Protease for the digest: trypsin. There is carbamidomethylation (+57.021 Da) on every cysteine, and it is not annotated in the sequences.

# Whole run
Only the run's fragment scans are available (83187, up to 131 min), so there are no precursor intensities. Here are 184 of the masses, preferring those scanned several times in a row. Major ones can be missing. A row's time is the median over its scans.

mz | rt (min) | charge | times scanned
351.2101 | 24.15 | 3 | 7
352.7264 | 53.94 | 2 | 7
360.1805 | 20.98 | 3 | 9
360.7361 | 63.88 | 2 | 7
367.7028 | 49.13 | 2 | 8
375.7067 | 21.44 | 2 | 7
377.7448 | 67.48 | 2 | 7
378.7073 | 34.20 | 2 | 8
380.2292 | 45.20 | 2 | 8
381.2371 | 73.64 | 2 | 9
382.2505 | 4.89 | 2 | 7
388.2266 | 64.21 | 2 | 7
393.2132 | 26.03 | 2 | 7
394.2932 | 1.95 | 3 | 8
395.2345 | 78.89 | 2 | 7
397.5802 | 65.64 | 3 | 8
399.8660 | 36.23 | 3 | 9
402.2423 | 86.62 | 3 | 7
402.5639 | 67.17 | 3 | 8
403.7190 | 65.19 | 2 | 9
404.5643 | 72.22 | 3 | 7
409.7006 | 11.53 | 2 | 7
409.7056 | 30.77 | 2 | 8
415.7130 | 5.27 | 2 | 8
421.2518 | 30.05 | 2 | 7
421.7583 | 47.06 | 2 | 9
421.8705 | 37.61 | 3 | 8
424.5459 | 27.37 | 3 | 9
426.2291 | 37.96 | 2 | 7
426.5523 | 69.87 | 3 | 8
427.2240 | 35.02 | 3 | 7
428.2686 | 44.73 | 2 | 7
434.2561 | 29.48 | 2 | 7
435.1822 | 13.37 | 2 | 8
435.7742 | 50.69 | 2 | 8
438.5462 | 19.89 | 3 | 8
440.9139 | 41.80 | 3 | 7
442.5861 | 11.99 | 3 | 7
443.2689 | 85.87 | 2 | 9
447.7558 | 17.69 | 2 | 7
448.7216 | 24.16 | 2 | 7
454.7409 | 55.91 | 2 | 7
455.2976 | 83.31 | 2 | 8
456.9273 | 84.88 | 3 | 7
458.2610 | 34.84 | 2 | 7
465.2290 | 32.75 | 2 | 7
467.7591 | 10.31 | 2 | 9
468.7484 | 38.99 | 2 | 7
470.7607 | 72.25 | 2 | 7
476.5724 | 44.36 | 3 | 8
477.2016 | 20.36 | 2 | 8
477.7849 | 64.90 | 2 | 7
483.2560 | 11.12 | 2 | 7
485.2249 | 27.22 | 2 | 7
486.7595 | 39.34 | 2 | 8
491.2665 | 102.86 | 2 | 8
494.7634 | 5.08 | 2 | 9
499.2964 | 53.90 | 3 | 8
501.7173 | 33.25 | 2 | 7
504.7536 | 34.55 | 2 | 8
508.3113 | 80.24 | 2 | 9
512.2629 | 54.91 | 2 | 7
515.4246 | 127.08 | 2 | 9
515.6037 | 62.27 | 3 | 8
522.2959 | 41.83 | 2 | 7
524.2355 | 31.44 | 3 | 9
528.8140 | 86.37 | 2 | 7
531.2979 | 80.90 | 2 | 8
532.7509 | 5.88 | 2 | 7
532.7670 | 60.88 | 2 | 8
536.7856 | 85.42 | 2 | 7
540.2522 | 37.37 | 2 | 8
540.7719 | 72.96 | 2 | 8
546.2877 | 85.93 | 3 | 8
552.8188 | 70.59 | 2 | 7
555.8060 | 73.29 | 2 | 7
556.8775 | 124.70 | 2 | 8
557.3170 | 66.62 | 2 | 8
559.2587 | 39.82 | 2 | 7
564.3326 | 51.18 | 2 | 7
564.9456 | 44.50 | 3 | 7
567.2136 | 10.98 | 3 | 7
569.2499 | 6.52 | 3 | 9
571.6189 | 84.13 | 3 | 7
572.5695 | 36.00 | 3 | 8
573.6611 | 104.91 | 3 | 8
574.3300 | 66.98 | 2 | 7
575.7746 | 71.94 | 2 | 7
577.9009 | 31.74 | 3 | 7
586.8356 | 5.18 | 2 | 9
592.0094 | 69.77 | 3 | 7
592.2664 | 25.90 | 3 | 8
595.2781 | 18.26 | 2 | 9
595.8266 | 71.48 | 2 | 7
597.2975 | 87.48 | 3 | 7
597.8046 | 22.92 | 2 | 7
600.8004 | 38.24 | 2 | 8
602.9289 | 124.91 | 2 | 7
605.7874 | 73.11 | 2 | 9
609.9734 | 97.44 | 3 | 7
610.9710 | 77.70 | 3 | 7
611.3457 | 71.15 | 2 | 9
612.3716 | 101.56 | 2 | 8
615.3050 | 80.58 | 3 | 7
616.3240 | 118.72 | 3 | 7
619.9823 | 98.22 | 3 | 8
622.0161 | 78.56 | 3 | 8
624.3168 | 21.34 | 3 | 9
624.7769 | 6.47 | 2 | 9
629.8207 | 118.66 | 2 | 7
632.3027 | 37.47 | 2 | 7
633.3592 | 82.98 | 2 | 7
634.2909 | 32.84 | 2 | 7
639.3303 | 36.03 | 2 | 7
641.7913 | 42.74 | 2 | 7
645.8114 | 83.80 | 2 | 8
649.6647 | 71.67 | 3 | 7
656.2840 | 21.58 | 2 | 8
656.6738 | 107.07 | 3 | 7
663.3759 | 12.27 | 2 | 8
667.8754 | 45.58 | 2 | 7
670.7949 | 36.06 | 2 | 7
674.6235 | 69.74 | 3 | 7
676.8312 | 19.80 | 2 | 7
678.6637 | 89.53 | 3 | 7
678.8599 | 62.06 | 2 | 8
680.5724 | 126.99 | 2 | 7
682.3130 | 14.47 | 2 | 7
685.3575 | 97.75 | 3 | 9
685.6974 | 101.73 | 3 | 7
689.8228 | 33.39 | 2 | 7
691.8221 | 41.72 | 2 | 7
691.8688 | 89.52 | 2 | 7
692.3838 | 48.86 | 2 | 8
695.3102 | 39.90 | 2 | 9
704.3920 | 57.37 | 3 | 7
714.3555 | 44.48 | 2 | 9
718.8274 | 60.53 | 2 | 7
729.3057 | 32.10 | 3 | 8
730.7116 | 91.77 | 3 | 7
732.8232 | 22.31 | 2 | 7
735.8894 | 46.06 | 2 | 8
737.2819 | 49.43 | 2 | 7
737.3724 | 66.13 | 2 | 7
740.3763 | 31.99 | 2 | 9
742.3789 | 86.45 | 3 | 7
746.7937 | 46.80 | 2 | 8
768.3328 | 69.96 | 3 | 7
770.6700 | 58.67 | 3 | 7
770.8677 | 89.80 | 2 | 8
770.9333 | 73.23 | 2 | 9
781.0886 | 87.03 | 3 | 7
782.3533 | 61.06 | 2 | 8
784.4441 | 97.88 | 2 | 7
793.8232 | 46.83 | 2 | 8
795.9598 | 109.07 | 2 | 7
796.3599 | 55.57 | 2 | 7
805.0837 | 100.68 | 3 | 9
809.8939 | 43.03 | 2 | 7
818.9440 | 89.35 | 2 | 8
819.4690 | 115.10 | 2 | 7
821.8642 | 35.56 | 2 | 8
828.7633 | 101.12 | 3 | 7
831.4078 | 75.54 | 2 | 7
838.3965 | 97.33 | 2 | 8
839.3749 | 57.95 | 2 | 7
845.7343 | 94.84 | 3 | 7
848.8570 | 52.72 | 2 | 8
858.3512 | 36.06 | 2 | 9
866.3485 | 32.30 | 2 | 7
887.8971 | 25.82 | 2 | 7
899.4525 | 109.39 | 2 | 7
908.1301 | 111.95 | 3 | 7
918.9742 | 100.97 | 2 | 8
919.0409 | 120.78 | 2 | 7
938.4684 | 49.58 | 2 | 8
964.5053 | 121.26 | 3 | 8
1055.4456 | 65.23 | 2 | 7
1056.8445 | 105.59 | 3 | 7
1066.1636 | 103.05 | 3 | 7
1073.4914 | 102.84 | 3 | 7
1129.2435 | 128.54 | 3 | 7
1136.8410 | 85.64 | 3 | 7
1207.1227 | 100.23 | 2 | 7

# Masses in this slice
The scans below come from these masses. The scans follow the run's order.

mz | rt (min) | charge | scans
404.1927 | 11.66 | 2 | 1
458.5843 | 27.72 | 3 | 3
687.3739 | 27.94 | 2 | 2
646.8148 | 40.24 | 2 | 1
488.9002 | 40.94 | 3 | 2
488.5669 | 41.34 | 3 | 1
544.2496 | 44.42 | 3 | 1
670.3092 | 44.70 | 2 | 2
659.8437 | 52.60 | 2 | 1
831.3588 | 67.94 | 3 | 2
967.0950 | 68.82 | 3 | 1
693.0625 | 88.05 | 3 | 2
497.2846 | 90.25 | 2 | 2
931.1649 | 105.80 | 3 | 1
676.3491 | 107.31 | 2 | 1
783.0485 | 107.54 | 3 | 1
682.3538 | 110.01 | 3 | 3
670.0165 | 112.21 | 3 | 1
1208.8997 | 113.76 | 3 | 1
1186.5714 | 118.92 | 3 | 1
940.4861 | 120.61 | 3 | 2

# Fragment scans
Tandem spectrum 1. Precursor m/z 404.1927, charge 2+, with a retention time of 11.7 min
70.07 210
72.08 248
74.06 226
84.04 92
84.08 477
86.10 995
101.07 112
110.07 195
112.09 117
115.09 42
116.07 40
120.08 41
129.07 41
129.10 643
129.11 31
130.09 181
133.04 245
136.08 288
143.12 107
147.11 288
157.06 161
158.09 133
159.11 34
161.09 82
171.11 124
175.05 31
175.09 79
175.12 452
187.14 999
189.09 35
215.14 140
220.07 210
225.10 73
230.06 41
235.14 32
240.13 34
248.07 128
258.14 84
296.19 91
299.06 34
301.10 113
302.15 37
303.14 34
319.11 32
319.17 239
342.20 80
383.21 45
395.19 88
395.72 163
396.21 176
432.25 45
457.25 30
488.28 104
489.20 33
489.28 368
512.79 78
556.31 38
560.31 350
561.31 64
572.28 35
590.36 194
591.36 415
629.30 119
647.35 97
Interpretation: CSAGISGR - confident
Ions assigned: 86.10 [Imm-L/I]; 175.12 [y1]; 489.28 [y5]; 560.31 [y6]; 133.04 [a1]; 319.17 [y3]; 220.07 [a2]; 158.09 [y1-NH3]; 248.07 [b2]; 112.09 [Imm-R-NH3]; 301.10 [b3-H2O]; 647.35 [y7]; 395.19 [precursor-H2O(2+)]; 258.14 [int. GIS]; 432.25 [y4]; 230.06 [b2-H2O]; 302.15 [y3-NH3]; 240.13 [int. GIS-H2O]; 319.11 [b3]; 129.11 [Imm-R]

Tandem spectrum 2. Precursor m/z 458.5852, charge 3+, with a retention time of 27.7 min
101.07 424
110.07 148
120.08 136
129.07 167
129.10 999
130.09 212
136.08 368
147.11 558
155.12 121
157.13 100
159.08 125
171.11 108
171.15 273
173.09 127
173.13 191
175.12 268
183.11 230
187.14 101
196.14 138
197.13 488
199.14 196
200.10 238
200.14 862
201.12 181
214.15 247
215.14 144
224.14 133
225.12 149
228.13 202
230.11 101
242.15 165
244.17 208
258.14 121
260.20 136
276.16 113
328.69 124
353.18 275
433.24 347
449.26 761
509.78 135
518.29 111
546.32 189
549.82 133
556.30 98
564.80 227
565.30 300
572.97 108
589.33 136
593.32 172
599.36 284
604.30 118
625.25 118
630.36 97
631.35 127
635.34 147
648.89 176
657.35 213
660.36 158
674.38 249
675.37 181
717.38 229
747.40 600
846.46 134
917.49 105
Interpretation: NLQTAVSAANKEK - confident
Ions assigned: 129.10 [y1-H2O]; 200.14 [a2]; 747.40 [y7]; 147.11 [y1]; 101.07 [Imm-Q]; 565.30 [y11-NH3(2+)]; 564.80 [y11-H2O(2+)]; 130.09 [y1-NH3]; 228.13 [b2]; 660.36 [y6]; 589.33 [y5]; 509.78 [y10(2+)]; 846.46 [y8]; 258.14 [y2-H2O]; 518.29 [y4]; 917.49 [y9]; 230.11 [int. SAA]; 630.36 [y12(2+)]

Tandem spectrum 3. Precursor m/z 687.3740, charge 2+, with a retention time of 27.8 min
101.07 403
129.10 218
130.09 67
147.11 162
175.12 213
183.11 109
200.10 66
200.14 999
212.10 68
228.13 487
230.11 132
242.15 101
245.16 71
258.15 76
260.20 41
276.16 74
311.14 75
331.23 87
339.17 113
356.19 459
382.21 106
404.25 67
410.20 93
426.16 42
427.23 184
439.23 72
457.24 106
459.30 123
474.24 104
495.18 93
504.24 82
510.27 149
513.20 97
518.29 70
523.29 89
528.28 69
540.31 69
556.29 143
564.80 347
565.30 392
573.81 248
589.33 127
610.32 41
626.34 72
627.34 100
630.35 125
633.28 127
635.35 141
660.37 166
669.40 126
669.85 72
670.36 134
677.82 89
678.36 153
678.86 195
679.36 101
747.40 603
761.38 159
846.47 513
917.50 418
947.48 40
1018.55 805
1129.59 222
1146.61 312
Same neutral mass as scan 2, in a different charge state and at about the same time. The peaks in common include scan 2's y1, y4, y5, y6, y7, y8, y9 and y12(2+).
Interpretation: NLQTAVSAANKEK - confident
Ions assigned: 200.14 [a2]; 1018.55 [y10]; 747.40 [y7]; 846.47 [y8]; 228.13 [b2]; 356.19 [b3]; 917.50 [y9]; 101.07 [Imm-Q]; 565.30 [y11-NH3(2+)]; 564.80 [y11-H2O(2+)]; 1146.61 [y11]; 573.81 [y11(2+)]; 1129.59 [y11-NH3]; 129.10 [y1-H2O]; 678.86 [precursor-NH3(2+)]; 660.37 [y6]; 147.11 [y1]; 678.36 [precursor-H2O(2+)]; 510.27 [b5-H2O]; 230.11 [int. QT]; 589.33 [y5]; 630.35 [y12(2+)]; 339.17 [b3-NH3]; 457.24 [b4]; 242.15 [int. LQ]; 258.15 [y2-H2O]; 276.16 [y2]; 439.23 [b4-H2O]; 518.29 [y4]; 528.28 [b5]; 212.10 [int. QT-H2O]; 130.09 [y1-NH3]; 404.25 [y3]; 610.32 [b6-NH3]

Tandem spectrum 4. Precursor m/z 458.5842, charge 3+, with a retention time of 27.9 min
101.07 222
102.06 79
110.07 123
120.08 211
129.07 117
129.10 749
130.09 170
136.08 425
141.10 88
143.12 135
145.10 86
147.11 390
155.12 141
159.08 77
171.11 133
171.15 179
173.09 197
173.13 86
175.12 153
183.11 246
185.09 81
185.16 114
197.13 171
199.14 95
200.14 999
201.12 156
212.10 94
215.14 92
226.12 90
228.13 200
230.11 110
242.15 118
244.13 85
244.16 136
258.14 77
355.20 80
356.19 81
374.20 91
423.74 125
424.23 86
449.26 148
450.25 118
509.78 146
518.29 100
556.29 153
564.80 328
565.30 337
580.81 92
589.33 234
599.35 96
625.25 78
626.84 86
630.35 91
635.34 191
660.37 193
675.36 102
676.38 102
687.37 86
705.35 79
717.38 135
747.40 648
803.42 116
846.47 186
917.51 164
The same neutral mass as scan 3, at another charge and at about the same time. Recurring here: that scan's y1, y4, y5, y6, y7, y8, y9 and y12(2+).
Interpretation: NLQTAVSAANKEK - confident
Ions assigned: 200.14 [a2]; 129.10 [y1-H2O]; 747.40 [y7]; 147.11 [y1]; 565.30 [y11-NH3(2+)]; 564.80 [y11-H2O(2+)]; 589.33 [y5]; 101.07 [Imm-Q]; 228.13 [b2]; 173.09 [int. TA]; 660.37 [y6]; 846.47 [y8]; 130.09 [y1-NH3]; 917.51 [y9]; 509.78 [y10(2+)]; 143.12 [int. AV-CO]; 171.11 [int. AV]; 423.74 [y8(2+)]; 450.25 [y9-H2O(2+)]; 242.15 [int. LQ]; 230.11 [int. QT]; 518.29 [y4]; 212.10 [int. QT-H2O]; 630.35 [y12(2+)]; 374.20 [y7(2+)]; 687.37 [precursor(2+)]; 145.10 [int. TA-CO]; 356.19 [b3]; 102.06 [Imm-E]; 159.08 [int. SA]; 258.14 [y2-H2O]

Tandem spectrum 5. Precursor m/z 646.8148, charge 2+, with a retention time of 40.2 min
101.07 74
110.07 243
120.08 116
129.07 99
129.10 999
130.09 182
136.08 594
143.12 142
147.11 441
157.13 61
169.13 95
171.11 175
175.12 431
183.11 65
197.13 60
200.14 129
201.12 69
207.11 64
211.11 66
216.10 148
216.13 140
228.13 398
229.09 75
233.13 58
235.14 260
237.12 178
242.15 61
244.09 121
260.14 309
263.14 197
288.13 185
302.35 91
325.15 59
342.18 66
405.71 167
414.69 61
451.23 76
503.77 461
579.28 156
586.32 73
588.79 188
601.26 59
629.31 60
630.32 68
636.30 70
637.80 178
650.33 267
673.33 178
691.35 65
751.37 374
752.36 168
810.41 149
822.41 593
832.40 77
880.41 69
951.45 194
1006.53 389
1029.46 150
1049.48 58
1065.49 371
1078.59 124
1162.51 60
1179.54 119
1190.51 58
Interpretation: INNEATAQFER - confident
Ions assigned: 822.41 [y7]; 175.12 [y1]; 228.13 [b2]; 751.37 [y6]; 1065.49 [y9]; 650.33 [y5]; 951.45 [y8]; 637.80 [precursor-H2O(2+)]; 579.28 [y4]; 200.14 [a2]; 1179.54 [y10]; 120.08 [Imm-F]; 451.23 [y3]; 101.07 [Imm-Q]; 342.18 [b3]; 211.11 [b2-NH3]; 1162.51 [y10-NH3]; 325.15 [b3-NH3]

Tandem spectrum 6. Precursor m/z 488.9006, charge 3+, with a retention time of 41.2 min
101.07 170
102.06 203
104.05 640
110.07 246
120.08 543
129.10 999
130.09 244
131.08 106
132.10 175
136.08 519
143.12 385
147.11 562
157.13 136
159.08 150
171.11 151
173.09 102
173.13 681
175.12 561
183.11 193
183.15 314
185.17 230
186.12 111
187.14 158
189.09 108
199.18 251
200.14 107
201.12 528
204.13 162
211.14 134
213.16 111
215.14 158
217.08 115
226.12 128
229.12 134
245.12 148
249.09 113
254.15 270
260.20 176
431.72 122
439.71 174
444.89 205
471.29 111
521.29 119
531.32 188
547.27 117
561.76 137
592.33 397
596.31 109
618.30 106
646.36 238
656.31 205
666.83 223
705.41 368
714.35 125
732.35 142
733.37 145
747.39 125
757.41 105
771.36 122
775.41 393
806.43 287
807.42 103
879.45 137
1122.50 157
Interpretation: MPLSEMEDANKAK picked at isotope +1 - confident
Ions assigned: 129.10 [y1-H2O]; 104.05 [Imm-M]; 147.11 [y1]; 201.12 [y2-NH3]; 130.09 [y1-NH3]; 646.36 [y6]; 666.83 [y12(2+)]; 444.89 [y12(3+)]; 102.06 [Imm-E]; 531.32 [y5]; 1122.50 [y10]; 732.35 [precursor(2+)]; 561.76 [y10(2+)]; 200.14 [y2-H2O]; 618.30 [y11(2+)]

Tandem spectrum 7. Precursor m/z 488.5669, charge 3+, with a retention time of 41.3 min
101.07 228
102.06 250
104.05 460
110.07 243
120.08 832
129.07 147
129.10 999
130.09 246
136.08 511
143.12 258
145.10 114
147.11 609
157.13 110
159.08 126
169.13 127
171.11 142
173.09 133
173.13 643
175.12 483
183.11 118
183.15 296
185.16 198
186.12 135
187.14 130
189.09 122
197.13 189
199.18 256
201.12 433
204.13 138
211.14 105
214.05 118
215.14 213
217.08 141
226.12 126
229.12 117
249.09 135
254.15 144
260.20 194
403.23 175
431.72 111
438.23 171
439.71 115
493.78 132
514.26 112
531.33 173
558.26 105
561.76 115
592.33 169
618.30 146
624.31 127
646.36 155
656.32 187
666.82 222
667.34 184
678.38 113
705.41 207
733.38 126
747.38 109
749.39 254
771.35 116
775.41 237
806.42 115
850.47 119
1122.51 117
Interpretation: MPLSEMEDANKAK - confident
Ions assigned: 129.10 [y1-H2O]; 147.11 [y1]; 104.05 [Imm-M]; 201.12 [y2-NH3]; 102.06 [Imm-E]; 130.09 [y1-NH3]; 775.41 [y7]; 666.82 [y12(2+)]; 531.33 [y5]; 646.36 [y6]; 618.30 [y11(2+)]; 1122.51 [y10]; 561.76 [y10(2+)]; 558.26 [b5]

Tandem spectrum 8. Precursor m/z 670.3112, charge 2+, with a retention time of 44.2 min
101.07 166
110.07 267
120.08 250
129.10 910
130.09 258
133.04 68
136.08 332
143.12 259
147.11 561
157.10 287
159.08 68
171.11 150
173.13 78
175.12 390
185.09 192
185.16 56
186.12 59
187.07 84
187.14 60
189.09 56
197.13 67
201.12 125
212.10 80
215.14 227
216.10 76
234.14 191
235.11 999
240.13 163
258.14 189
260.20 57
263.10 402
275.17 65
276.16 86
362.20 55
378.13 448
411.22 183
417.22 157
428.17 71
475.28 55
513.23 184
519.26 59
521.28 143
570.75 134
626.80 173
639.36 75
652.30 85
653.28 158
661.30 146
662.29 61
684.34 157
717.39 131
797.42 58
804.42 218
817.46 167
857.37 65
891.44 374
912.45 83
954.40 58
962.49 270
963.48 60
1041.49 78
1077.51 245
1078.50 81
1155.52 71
Interpretation: SPNEDIYM[+15.9949]VQK - confident
Ions assigned: 129.10 [y1-H2O]; 147.11 [y1]; 136.08 [Imm-Y]; 157.10 [a2]; 130.09 [y1-NH3]; 185.09 [b2]; 258.14 [y2-NH3]; 626.80 [y10(2+)]; 101.07 [Imm-Q]; 684.34 [y5]; 661.30 [precursor-H2O(2+)]; 521.28 [y4]; 912.45 [y7]; 1041.49 [y8]; 428.17 [b4]; 1155.52 [y9]; 275.17 [y2]; 797.42 [y6]

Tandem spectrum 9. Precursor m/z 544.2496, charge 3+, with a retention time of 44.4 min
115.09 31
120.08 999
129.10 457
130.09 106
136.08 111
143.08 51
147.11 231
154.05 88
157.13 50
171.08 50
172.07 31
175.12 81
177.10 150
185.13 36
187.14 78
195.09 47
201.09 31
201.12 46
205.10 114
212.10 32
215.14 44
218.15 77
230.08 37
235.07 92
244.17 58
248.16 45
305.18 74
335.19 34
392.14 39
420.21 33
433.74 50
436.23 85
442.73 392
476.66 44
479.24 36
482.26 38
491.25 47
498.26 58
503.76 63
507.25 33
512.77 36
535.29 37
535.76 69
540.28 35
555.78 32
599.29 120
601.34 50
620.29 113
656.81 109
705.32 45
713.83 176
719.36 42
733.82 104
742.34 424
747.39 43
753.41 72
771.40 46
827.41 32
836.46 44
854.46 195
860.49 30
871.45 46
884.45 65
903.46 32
Interpretation: FGNDSDEYREISAK - confident
Ions assigned: 120.08 [Imm-F]; 129.10 [y1-H2O]; 742.34 [y13(2+)]; 147.11 [y1]; 713.83 [y12(2+)]; 177.10 [a2]; 599.29 [y10(2+)]; 205.10 [b2]; 136.08 [Imm-Y]; 656.81 [y11(2+)]; 130.09 [y1-NH3]; 218.15 [y2]; 305.18 [y3]; 498.26 [y8(2+)]; 433.74 [y7(2+)]; 201.12 [y2-NH3]; 705.32 [y12-NH3(2+)]; 230.08 [int. ND]; 555.78 [y9(2+)]; 172.07 [int. GN]

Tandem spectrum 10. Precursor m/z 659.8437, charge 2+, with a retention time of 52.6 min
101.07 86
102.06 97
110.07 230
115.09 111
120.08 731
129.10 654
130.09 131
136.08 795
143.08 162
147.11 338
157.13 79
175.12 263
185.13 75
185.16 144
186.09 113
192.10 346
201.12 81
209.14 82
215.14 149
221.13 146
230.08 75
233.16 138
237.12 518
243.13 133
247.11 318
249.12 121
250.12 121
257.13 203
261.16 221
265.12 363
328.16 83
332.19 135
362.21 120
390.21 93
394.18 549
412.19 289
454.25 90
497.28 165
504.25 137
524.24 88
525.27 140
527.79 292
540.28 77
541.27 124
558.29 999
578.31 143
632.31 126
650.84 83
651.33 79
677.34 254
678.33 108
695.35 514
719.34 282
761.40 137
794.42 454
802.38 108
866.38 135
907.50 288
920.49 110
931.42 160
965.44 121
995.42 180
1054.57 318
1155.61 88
Interpretation: YTFLVHPEANK - confident
Ions assigned: 558.29 [y5]; 136.08 [Imm-Y]; 120.08 [Imm-F]; 129.10 [y1-H2O]; 394.18 [b3-H2O]; 237.12 [a2]; 695.35 [y6]; 794.42 [y7]; 265.12 [b2]; 147.11 [y1]; 247.11 [b2-H2O]; 1054.57 [y9]; 527.79 [y9(2+)]; 412.19 [b3]; 907.50 [y8]; 677.34 [y6-H2O]; 110.07 [Imm-H]; 261.16 [y2]; 497.28 [int. FLVH]; 221.13 [int. TF-CO]; 578.31 [y10(2+)]; 525.27 [b4]; 761.40 [b6]; 332.19 [y3]; 130.09 [y1-NH3]; 541.27 [y5-NH3]; 249.12 [int. TF]; 362.21 [int. TFL]; 186.09 [int. AN]; 102.06 [Imm-E]; 454.25 [y8(2+)]; 1155.61 [y10]; 650.84 [precursor-H2O(2+)]; 651.33 [precursor-NH3(2+)]; 540.28 [y5-H2O]

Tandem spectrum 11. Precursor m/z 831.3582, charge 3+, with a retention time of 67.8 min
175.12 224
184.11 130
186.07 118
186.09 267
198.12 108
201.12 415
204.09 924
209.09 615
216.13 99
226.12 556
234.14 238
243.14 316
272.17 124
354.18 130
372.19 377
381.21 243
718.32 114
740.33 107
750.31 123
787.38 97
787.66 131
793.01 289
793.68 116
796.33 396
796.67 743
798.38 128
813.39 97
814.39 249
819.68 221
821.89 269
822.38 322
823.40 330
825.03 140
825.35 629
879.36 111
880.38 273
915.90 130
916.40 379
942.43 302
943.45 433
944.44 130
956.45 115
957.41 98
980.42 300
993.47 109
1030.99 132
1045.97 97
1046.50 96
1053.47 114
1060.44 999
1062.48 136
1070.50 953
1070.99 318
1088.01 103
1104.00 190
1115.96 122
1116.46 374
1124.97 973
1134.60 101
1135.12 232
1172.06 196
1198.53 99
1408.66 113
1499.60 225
Interpretation: unidentified

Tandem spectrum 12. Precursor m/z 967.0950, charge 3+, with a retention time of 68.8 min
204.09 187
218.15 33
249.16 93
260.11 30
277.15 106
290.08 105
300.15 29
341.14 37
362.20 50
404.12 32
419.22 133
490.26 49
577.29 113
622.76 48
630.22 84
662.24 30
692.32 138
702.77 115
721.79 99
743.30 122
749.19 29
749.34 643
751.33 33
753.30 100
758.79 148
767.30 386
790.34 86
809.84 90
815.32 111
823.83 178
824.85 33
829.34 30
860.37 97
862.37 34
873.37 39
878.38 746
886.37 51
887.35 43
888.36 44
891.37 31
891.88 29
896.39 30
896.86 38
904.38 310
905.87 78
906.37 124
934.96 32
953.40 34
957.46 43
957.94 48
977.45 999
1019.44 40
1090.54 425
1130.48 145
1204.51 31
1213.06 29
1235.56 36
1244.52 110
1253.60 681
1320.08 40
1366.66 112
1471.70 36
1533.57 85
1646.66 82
Interpretation: LADCSDKNPENCEIYIVEGDSAGGSAK - confident
Ions assigned: 977.45 [y11]; 878.38 [y10]; 1253.60 [y13]; 749.34 [y9]; 1090.54 [y12]; 767.30 [b13(2+)]; 904.38 [b8]; 823.83 [b14(2+)]; 758.79 [b13-NH3(2+)]; 1130.48 [b10]; 692.32 [y8]; 419.22 [y5]; 743.30 [int. PENCEI]; 702.77 [b12(2+)]; 577.29 [y7]; 1366.66 [y14]; 815.32 [b14-NH3(2+)]; 1244.52 [b11]; 277.15 [int. IY]; 290.08 [int. CE]; 860.37 [y10-H2O]; 249.16 [int. IY-CO]; 790.34 [b7]; 630.22 [int. PENCE]; 1646.66 [b14]; 886.37 [b8-H2O]; 362.20 [y4]; 490.26 [y6]; 622.76 [b11(2+)]; 888.36 [b8-NH3 iso1]; 887.35 [b8-NH3]; 896.86 [b15-NH3(2+)]; 341.14 [int. NPE]; 953.40 [b16-NH3(2+)]; 218.15 [y2]; 404.12 [int. ENC]; 662.24 [b6]; 300.15 [b3]

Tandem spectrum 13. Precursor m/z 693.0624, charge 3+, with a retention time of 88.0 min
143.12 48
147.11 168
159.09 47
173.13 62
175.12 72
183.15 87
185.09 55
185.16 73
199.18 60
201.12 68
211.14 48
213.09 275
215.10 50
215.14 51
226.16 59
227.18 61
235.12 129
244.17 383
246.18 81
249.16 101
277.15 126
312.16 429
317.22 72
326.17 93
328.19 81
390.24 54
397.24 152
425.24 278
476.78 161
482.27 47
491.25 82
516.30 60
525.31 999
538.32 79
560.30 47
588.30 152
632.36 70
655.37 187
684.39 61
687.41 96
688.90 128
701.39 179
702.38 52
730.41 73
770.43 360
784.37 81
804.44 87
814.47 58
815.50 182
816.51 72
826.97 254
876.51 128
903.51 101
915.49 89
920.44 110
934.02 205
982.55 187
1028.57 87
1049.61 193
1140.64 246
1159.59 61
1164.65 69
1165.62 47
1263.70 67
Interpretation: IPDVIYIVDPHKEQIAVK - confident
Ions assigned: 525.31 [y9(2+)]; 312.16 [int. PDV]; 770.43 [y13(2+)]; 425.24 [b4]; 213.09 [int. PD]; 826.97 [y14(2+)]; 934.02 [y16(2+)]; 1049.61 [y9]; 655.37 [y17(3+)]; 982.55 [y17(2+)]; 815.50 [y7]; 701.39 [b6]; 147.11 [y1]; 476.78 [y8(2+)]; 588.30 [int. PDVIY]; 397.24 [a4]; 235.12 [int. PH]; 688.90 [y12(2+)]; 876.51 [y15(2+)]; 277.15 [int. IY]; 249.16 [int. IY-CO]; 687.41 [y6]; 326.17 [b3]; 183.15 [a2]; 1028.57 [b9]; 491.25 [int. DVIY]; 328.19 [int. DVI]; 246.18 [y2]; 538.32 [b5]; 317.22 [y3]; 632.36 [y11(2+)]; 1164.65 [y10]; 1263.70 [y11]; 516.30 [y9-H2O(2+)]; 814.47 [b7]; 185.09 [int. PD-CO]; 390.24 [int. IYI]; 215.10 [int. DV]; 211.14 [b2]

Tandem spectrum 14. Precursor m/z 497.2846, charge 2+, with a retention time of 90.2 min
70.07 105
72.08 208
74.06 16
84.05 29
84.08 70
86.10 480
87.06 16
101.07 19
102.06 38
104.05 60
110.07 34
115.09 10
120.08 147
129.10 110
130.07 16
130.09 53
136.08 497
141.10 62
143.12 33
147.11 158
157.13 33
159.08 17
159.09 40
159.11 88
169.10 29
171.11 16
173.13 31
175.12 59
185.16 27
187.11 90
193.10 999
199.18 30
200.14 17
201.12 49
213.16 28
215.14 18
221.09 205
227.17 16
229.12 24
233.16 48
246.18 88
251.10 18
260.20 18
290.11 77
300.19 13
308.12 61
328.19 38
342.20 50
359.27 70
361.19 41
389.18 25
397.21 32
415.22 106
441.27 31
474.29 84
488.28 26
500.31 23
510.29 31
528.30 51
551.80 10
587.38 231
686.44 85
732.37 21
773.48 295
Interpretation: GYSVLDIVK - confident
Ions assigned: 193.10 [a2]; 136.08 [Imm-Y]; 86.10 [Imm-L/I]; 773.48 [y7]; 587.38 [y5]; 72.08 [Imm-V]; 221.09 [b2]; 147.11 [y1]; 129.10 [y1-H2O]; 415.22 [int. SVLD]; 187.11 [int. SV]; 246.18 [y2]; 159.11 [int. SV-CO]; 686.44 [y6]; 474.29 [y4]; 290.11 [b3-H2O]; 84.08 [Imm-K-NH3]; 359.27 [y3]; 308.12 [b3]; 130.09 [y1-NH3]; 342.20 [int. LDI]; 201.12 [int. LD-CO]; 328.19 [int. VLD]; 441.27 [int. VLDI]; 169.10 [int. SV-H2O]; 213.16 [int. VL]; 185.16 [int. VL-CO]; 488.28 [precursor-H2O(2+)]; 389.18 [b4-H2O]; 229.12 [int. LD]; 251.10 [int. YS]; 300.19 [int. SVL]

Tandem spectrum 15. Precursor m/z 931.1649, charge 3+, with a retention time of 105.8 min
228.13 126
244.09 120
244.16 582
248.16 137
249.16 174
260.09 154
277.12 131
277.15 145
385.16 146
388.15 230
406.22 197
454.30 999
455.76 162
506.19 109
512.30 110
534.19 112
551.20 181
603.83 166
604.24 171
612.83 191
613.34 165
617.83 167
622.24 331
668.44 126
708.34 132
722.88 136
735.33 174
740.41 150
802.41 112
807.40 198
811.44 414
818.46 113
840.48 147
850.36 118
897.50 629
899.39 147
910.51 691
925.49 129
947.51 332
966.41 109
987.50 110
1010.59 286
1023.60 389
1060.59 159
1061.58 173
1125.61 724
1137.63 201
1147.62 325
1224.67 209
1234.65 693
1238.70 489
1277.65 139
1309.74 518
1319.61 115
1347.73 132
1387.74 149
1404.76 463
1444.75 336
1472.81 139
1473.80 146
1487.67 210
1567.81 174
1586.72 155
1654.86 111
Interpretation: RIDQINAVLNSYGISSIEEAEKITK - confident
Ions assigned: 1234.65 [y11]; 910.51 [b8]; 1404.76 [y13]; 811.44 [b7]; 1023.60 [b9]; 1444.75 [b13]; 947.51 [y8]; 1147.62 [y10]; 1224.67 [b11]; 1137.63 [b10]; 406.22 [b7(2+)]; 612.83 [b11(2+)]; 1567.81 [y14]; 617.83 [y11(2+)]; 603.83 [b11-H2O(2+)]; 455.76 [b8(2+)]; 1060.59 [y9]; 740.41 [b6]; 1387.74 [b12]; 248.16 [y2]; 722.88 [b13(2+)]; 1347.73 [y12]; 925.49 [precursor-NH3(3+)]; 228.13 [int. IN]; 244.09 [int. DQ]; 818.46 [y7]; 1654.86 [y15]; 512.30 [b9(2+)]; 987.50 [b18(2+)]

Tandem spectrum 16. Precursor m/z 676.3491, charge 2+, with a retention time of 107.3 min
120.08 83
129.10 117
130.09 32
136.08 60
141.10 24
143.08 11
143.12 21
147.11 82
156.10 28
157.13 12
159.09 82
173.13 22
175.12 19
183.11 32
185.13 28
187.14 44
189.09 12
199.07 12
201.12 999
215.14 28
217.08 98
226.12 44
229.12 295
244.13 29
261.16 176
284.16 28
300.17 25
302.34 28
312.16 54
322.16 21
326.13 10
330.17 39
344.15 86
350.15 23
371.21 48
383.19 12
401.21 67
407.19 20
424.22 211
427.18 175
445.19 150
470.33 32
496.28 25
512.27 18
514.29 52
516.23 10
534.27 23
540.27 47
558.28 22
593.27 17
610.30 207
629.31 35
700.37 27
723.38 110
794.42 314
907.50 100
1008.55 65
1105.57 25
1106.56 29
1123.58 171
Interpretation: DIDTIALWYNK - confident
Ions assigned: 201.12 [a2]; 794.42 [y6]; 229.12 [b2]; 424.22 [y3]; 610.30 [y4]; 261.16 [y2]; 427.18 [b4-H2O]; 1123.58 [y9]; 445.19 [b4]; 129.10 [y1-H2O]; 723.38 [y5]; 907.50 [y7]; 217.08 [int. DT]; 344.15 [b3]; 159.09 [Imm-W]; 147.11 [y1]; 1008.55 [y8]; 136.08 [Imm-Y]; 312.16 [int. IDT-H2O]; 371.21 [int. ALW]; 540.27 [b5-H2O]; 187.14 [int. TI-CO]; 330.17 [int. IDT]; 629.31 [b6]; 130.09 [y1-NH3]; 244.13 [y2-NH3]; 1106.56 [y9-H2O iso1]; 185.13 [int. IA]; 215.14 [int. TI]; 1105.57 [y9-H2O]; 300.17 [int. LW]; 534.27 [int. ALWY]; 350.15 [int. WY]; 558.28 [b5]; 322.16 [int. WY-CO]; 407.19 [y3-NH3]; 593.27 [y4-NH3]; 199.07 [int. DT-H2O]; 189.09 [int. DT-CO]; 157.13 [int. IA-CO]; 326.13 [b3-H2O]

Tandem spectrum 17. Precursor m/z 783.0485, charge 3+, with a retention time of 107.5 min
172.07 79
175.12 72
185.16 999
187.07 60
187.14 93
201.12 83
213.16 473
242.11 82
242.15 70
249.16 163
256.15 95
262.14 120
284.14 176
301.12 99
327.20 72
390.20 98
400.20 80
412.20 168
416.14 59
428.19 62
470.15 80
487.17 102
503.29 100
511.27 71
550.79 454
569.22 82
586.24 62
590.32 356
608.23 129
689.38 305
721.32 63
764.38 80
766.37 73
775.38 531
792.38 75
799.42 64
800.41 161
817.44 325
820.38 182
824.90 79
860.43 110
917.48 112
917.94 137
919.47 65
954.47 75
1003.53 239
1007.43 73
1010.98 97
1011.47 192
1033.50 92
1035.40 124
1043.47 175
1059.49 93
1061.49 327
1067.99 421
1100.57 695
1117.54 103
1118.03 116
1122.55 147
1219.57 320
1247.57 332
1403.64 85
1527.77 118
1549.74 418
Interpretation: IVNGEDAVPGSWPWQVSLQDK, carrying a sodium ion in place of a proton (+21.982 Da) at an undetermined site - fairly confident
Ions assigned: 185.16 [a2]; 1100.57 [y9]; 213.16 [b2]; 550.79 [y9(2+)]; 1067.99 [y19(2+)]; 590.32 [y5]; 1247.57 [b12]; 1061.49 [b11]; 817.44 [y7]; 1219.57 [a12]; 689.38 [y6]; 1003.53 [y8]; 820.38 [b8]; 284.14 [int. WP]; 1043.47 [b11-H2O]; 412.20 [int. PWQ]; 800.41 [y7-NH3]; 917.94 [y16(2+)]; 262.14 [y2]; 1527.77 [y13]; 1117.54 [y20(2+)]; 503.29 [y4]; 301.12 [int. NGE]; 390.20 [y3]; 1010.98 [y18(2+)]; 256.15 [int. WP-CO]; 1059.49 [y19-NH3(2+)]; 1033.50 [a11]; 201.12 [int. SL]; 242.11 [int. PGS]; 764.38 [y13(2+)]; 172.07 [int. NG]; 327.20 [b3]; 511.27 [int. PWQV]; 242.15 [int. LQ]; 721.32 [b7]; 428.19 [int. PGSW]; 187.07 [int. GE]

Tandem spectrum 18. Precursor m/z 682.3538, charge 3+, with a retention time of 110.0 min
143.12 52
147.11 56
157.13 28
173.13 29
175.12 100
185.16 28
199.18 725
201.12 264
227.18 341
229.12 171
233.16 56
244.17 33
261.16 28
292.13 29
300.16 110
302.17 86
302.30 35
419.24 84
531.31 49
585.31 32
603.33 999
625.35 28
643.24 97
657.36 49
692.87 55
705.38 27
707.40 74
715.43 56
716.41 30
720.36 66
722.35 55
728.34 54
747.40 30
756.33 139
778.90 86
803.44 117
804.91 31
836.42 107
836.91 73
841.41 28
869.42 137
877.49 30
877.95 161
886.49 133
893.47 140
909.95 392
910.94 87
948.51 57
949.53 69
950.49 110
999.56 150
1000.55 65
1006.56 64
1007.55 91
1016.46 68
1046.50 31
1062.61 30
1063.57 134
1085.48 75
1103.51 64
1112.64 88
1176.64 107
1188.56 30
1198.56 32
Interpretation: LLFDGDAHLLM[+15.9949]SIPSPFR - confident
Ions assigned: 603.33 [y5]; 199.18 [a2]; 909.95 [y16(2+)]; 227.18 [b2]; 201.12 [int. SI]; 877.95 [y16-CH4SO(2+)]; 999.56 [y9-CH4SO]; 869.42 [b8]; 1063.57 [y9]; 803.44 [y7]; 950.49 [y8]; 1176.64 [y10]; 836.42 [y15(2+)]; 175.12 [y1]; 302.17 [y5(2+)]; 778.90 [y14(2+)]; 419.24 [y3]; 233.16 [int. LF-CO]; 692.87 [y12(2+)]; 657.36 [y11(2+)]; 585.31 [y5-H2O]; 804.91 [b15-H2O(2+)]; 716.41 [y6]; 173.13 [int. SI-CO]; 261.16 [int. LF]

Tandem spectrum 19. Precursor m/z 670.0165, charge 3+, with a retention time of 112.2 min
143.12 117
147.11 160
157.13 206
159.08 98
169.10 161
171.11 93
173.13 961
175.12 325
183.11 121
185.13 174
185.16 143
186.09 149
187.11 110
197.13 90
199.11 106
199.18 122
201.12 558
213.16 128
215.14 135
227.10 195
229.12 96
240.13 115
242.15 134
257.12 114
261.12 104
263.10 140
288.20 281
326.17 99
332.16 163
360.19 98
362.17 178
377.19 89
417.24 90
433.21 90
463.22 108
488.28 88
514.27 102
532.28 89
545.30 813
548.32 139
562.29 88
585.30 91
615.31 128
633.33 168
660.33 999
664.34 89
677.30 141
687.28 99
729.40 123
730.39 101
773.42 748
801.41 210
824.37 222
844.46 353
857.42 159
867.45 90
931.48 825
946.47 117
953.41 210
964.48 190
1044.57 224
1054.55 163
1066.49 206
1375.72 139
Interpretation: TVFDVAPAYLSALDGAELR - confident
Ions assigned: 660.33 [y6]; 173.13 [a2]; 931.48 [y9]; 545.30 [y5]; 773.42 [y7]; 201.12 [b2]; 844.46 [y8]; 175.12 [y1]; 288.20 [y2]; 1044.57 [y10]; 801.41 [b8]; 157.13 [int. AL-CO]; 964.48 [b9]; 362.17 [int. VFD]; 185.13 [int. AL]; 332.16 [int. PAY]; 169.10 [int. AP]; 263.10 [int. FD]; 1375.72 [y13]; 615.31 [b6-H2O]; 183.11 [b2-H2O]; 143.12 [int. VA-CO]; 946.47 [b9-H2O]; 240.13 [int. APA]; 463.22 [b4]; 159.08 [int. SA]; 229.12 [int. LD]; 171.11 [int. VA]; 433.21 [int. FDVA]; 417.24 [y3]; 664.34 [precursor-NH3(3+)]; 532.28 [int. PAYLS]; 488.28 [y4]; 562.29 [b5]

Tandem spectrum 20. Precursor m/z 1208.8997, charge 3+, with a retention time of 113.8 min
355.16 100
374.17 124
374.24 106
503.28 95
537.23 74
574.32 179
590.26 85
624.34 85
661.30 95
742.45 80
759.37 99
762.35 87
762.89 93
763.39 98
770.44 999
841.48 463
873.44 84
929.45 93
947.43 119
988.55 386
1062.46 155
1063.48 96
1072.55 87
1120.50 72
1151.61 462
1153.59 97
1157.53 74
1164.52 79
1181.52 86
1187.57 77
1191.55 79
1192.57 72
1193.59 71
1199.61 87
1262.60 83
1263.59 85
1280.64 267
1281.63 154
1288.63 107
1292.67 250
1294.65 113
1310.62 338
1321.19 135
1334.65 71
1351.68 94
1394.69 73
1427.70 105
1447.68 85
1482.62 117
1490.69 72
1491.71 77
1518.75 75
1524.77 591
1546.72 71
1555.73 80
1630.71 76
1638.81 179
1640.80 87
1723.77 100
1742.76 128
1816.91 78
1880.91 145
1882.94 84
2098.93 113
Interpretation: SGMQQAASDDAFASDFLGGQNPFEYFAPVAENIK picked at isotope +2 - fairly confident
Ions assigned: 770.44 [y7]; 1524.77 [y13]; 841.48 [y8]; 1151.61 [y10]; 988.55 [y9]; 1280.64 [y11]; 1638.81 [y14]; 574.32 [y5]; 1880.91 [y17]; 1742.76 [b17]; 374.17 [int. PFE]; 374.24 [y3]; 1427.70 [y12]; 763.39 [y13(2+) iso1]; 503.28 [y4]; 762.89 [y13(2+)]; 624.34 [int. PVAENI]; 537.23 [int. PFEY]

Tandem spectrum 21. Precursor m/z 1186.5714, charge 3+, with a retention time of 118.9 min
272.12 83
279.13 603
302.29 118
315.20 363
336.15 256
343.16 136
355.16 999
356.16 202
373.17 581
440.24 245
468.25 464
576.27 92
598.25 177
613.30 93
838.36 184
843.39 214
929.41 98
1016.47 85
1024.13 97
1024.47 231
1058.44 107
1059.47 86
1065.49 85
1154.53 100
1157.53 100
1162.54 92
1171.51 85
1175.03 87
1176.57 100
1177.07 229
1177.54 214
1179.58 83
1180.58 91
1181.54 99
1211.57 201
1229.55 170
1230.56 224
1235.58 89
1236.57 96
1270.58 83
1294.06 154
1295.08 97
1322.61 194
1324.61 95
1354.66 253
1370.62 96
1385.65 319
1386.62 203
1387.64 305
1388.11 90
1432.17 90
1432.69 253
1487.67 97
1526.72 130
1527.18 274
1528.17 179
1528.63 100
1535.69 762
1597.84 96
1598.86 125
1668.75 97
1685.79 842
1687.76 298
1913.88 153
Interpretation: DVGTIPALW[+15.9949]EANMEVLDPEHSGINLFDENWK picked at isotope +2 - leaning; DVGTIP[+15.9949]ALWEANMEVLDPEHSGINLFDENWK picked at isotope +2 - doubtful; DVGTIPALWEANM[+15.9949]EVLDPEHSGINLFDENWK picked at isotope +2 - doubtful
Ions assigned (best match): 355.16 [b4-H2O]; 1685.79 [y14]; 1535.69 [y26(2+)]; 373.17 [b4]; 468.25 [b5-H2O]; 1527.18 [y26-NH3(2+)]; 843.39 [y14(2+)]; 1386.62 [y23-NH3(2+)]; 1322.61 [y11]; 838.36 [y6]; 1229.55 [y21(2+)]; 1294.06 [y22(2+)]; 1913.88 [y16]; 1526.72 [y26-H2O(2+)]; 1668.75 [y14-NH3]; 613.30 [int. PALW[+15.9949]E]; 576.27 [y4]; 1235.58 [y10]; 1065.49 [y8]; 272.12 [b3]

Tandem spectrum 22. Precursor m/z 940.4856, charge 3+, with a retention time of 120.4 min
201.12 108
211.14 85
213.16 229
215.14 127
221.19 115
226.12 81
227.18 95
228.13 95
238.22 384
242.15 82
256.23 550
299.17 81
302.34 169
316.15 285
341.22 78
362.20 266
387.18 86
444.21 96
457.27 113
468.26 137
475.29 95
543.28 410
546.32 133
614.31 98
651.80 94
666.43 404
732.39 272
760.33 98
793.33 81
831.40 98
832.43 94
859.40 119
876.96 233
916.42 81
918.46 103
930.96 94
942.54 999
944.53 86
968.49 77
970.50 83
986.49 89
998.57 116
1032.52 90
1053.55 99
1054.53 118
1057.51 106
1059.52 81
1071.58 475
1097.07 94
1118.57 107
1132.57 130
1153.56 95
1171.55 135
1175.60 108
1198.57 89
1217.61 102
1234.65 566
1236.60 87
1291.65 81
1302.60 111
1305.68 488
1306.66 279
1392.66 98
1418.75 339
Interpretation: SDLAGVAASDVANMVIAYEPIWAIGTGK - confident
Ions assigned: 942.54 [y9]; 1234.65 [y11]; 1305.68 [y12]; 1071.58 [y10]; 543.28 [b6]; 1418.75 [y13]; 316.15 [b3]; 732.39 [y7]; 362.20 [y4]; 213.16 [int. VI]; 468.26 [int. PIWA]; 1171.55 [b13]; 546.32 [y6]; 1302.60 [b14]; 1057.51 [b12]; 1217.61 [y11-NH3]; 614.31 [b7]; 444.21 [b5]; 475.29 [y5]; 1153.56 [b13-H2O]; 228.13 [int. AGV]; 986.49 [b11]; 387.18 [b4]; 211.14 [int. PI]; 242.15 [int. LAG]; 299.17 [int. AGVA]; 1059.52 [y20-NH3(2+)]; 341.22 [int. LAGV]

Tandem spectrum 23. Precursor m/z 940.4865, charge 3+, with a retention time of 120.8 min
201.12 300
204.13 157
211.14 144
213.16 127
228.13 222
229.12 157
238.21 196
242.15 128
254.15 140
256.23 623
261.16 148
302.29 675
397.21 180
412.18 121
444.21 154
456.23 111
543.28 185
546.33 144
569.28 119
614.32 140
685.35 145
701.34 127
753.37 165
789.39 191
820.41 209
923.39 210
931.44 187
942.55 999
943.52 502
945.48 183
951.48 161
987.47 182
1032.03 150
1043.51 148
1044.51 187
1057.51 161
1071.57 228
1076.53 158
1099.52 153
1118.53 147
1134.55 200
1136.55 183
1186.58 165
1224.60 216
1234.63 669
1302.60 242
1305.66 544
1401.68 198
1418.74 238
The same precursor as scan 22 and at about the same time. The peaks in common include that scan's b12, b14, y6, y9, y10, y11, y12 and y13.
Interpretation: SDLAGVAASDVANMVIAYEPIWAIGTGK - fairly confident
Ions assigned: 942.55 [y9]; 1234.63 [y11]; 1305.66 [y12]; 1302.60 [b14]; 1418.74 [y13]; 1071.57 [y10]; 228.13 [int. AGV]; 1401.68 [b15]; 543.28 [b6]; 1057.51 [b12]; 204.13 [y2]; 444.21 [b5]; 685.35 [b8]; 546.33 [y6]; 614.32 [b7]; 242.15 [int. LAG]

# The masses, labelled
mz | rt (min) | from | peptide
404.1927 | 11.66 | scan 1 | CSAGISGR
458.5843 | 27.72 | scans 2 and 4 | NLQTAVSAANKEK
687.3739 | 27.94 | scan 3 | NLQTAVSAANKEK
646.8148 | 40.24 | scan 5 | INNEATAQFER
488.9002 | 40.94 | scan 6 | MPLSEMEDANKAK picked at isotope +1
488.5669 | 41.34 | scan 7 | MPLSEMEDANKAK
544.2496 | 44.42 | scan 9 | FGNDSDEYREISAK
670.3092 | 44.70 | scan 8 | SPNEDIYM[+15.9949]VQK
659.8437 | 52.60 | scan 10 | YTFLVHPEANK
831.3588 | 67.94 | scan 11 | unknown
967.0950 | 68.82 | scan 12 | LADCSDKNPENCEIYIVEGDSAGGSAK
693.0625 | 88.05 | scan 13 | IPDVIYIVDPHKEQIAVK
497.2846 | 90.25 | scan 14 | GYSVLDIVK
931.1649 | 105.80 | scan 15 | RIDQINAVLNSYGISSIEEAEKITK
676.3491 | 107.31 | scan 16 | DIDTIALWYNK
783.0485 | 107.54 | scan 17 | IVNGEDAVPGSWPWQVSLQDK with a sodium ion in place of a proton (+21.982 Da) (unlocalised)
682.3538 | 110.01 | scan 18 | LLFDGDAHLLM[+15.9949]SIPSPFR
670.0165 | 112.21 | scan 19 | TVFDVAPAYLSALDGAELR
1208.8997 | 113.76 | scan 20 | SGMQQAASDDAFASDFLGGQNPFEYFAPVAENIK picked at isotope +2
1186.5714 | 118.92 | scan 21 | DVGTIPALW[+15.9949]EANMEVLDPEHSGINLFDENWK picked at isotope +2 (site uncertain)
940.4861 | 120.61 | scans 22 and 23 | SDLAGVAASDVANMVIAYEPIWAIGTGK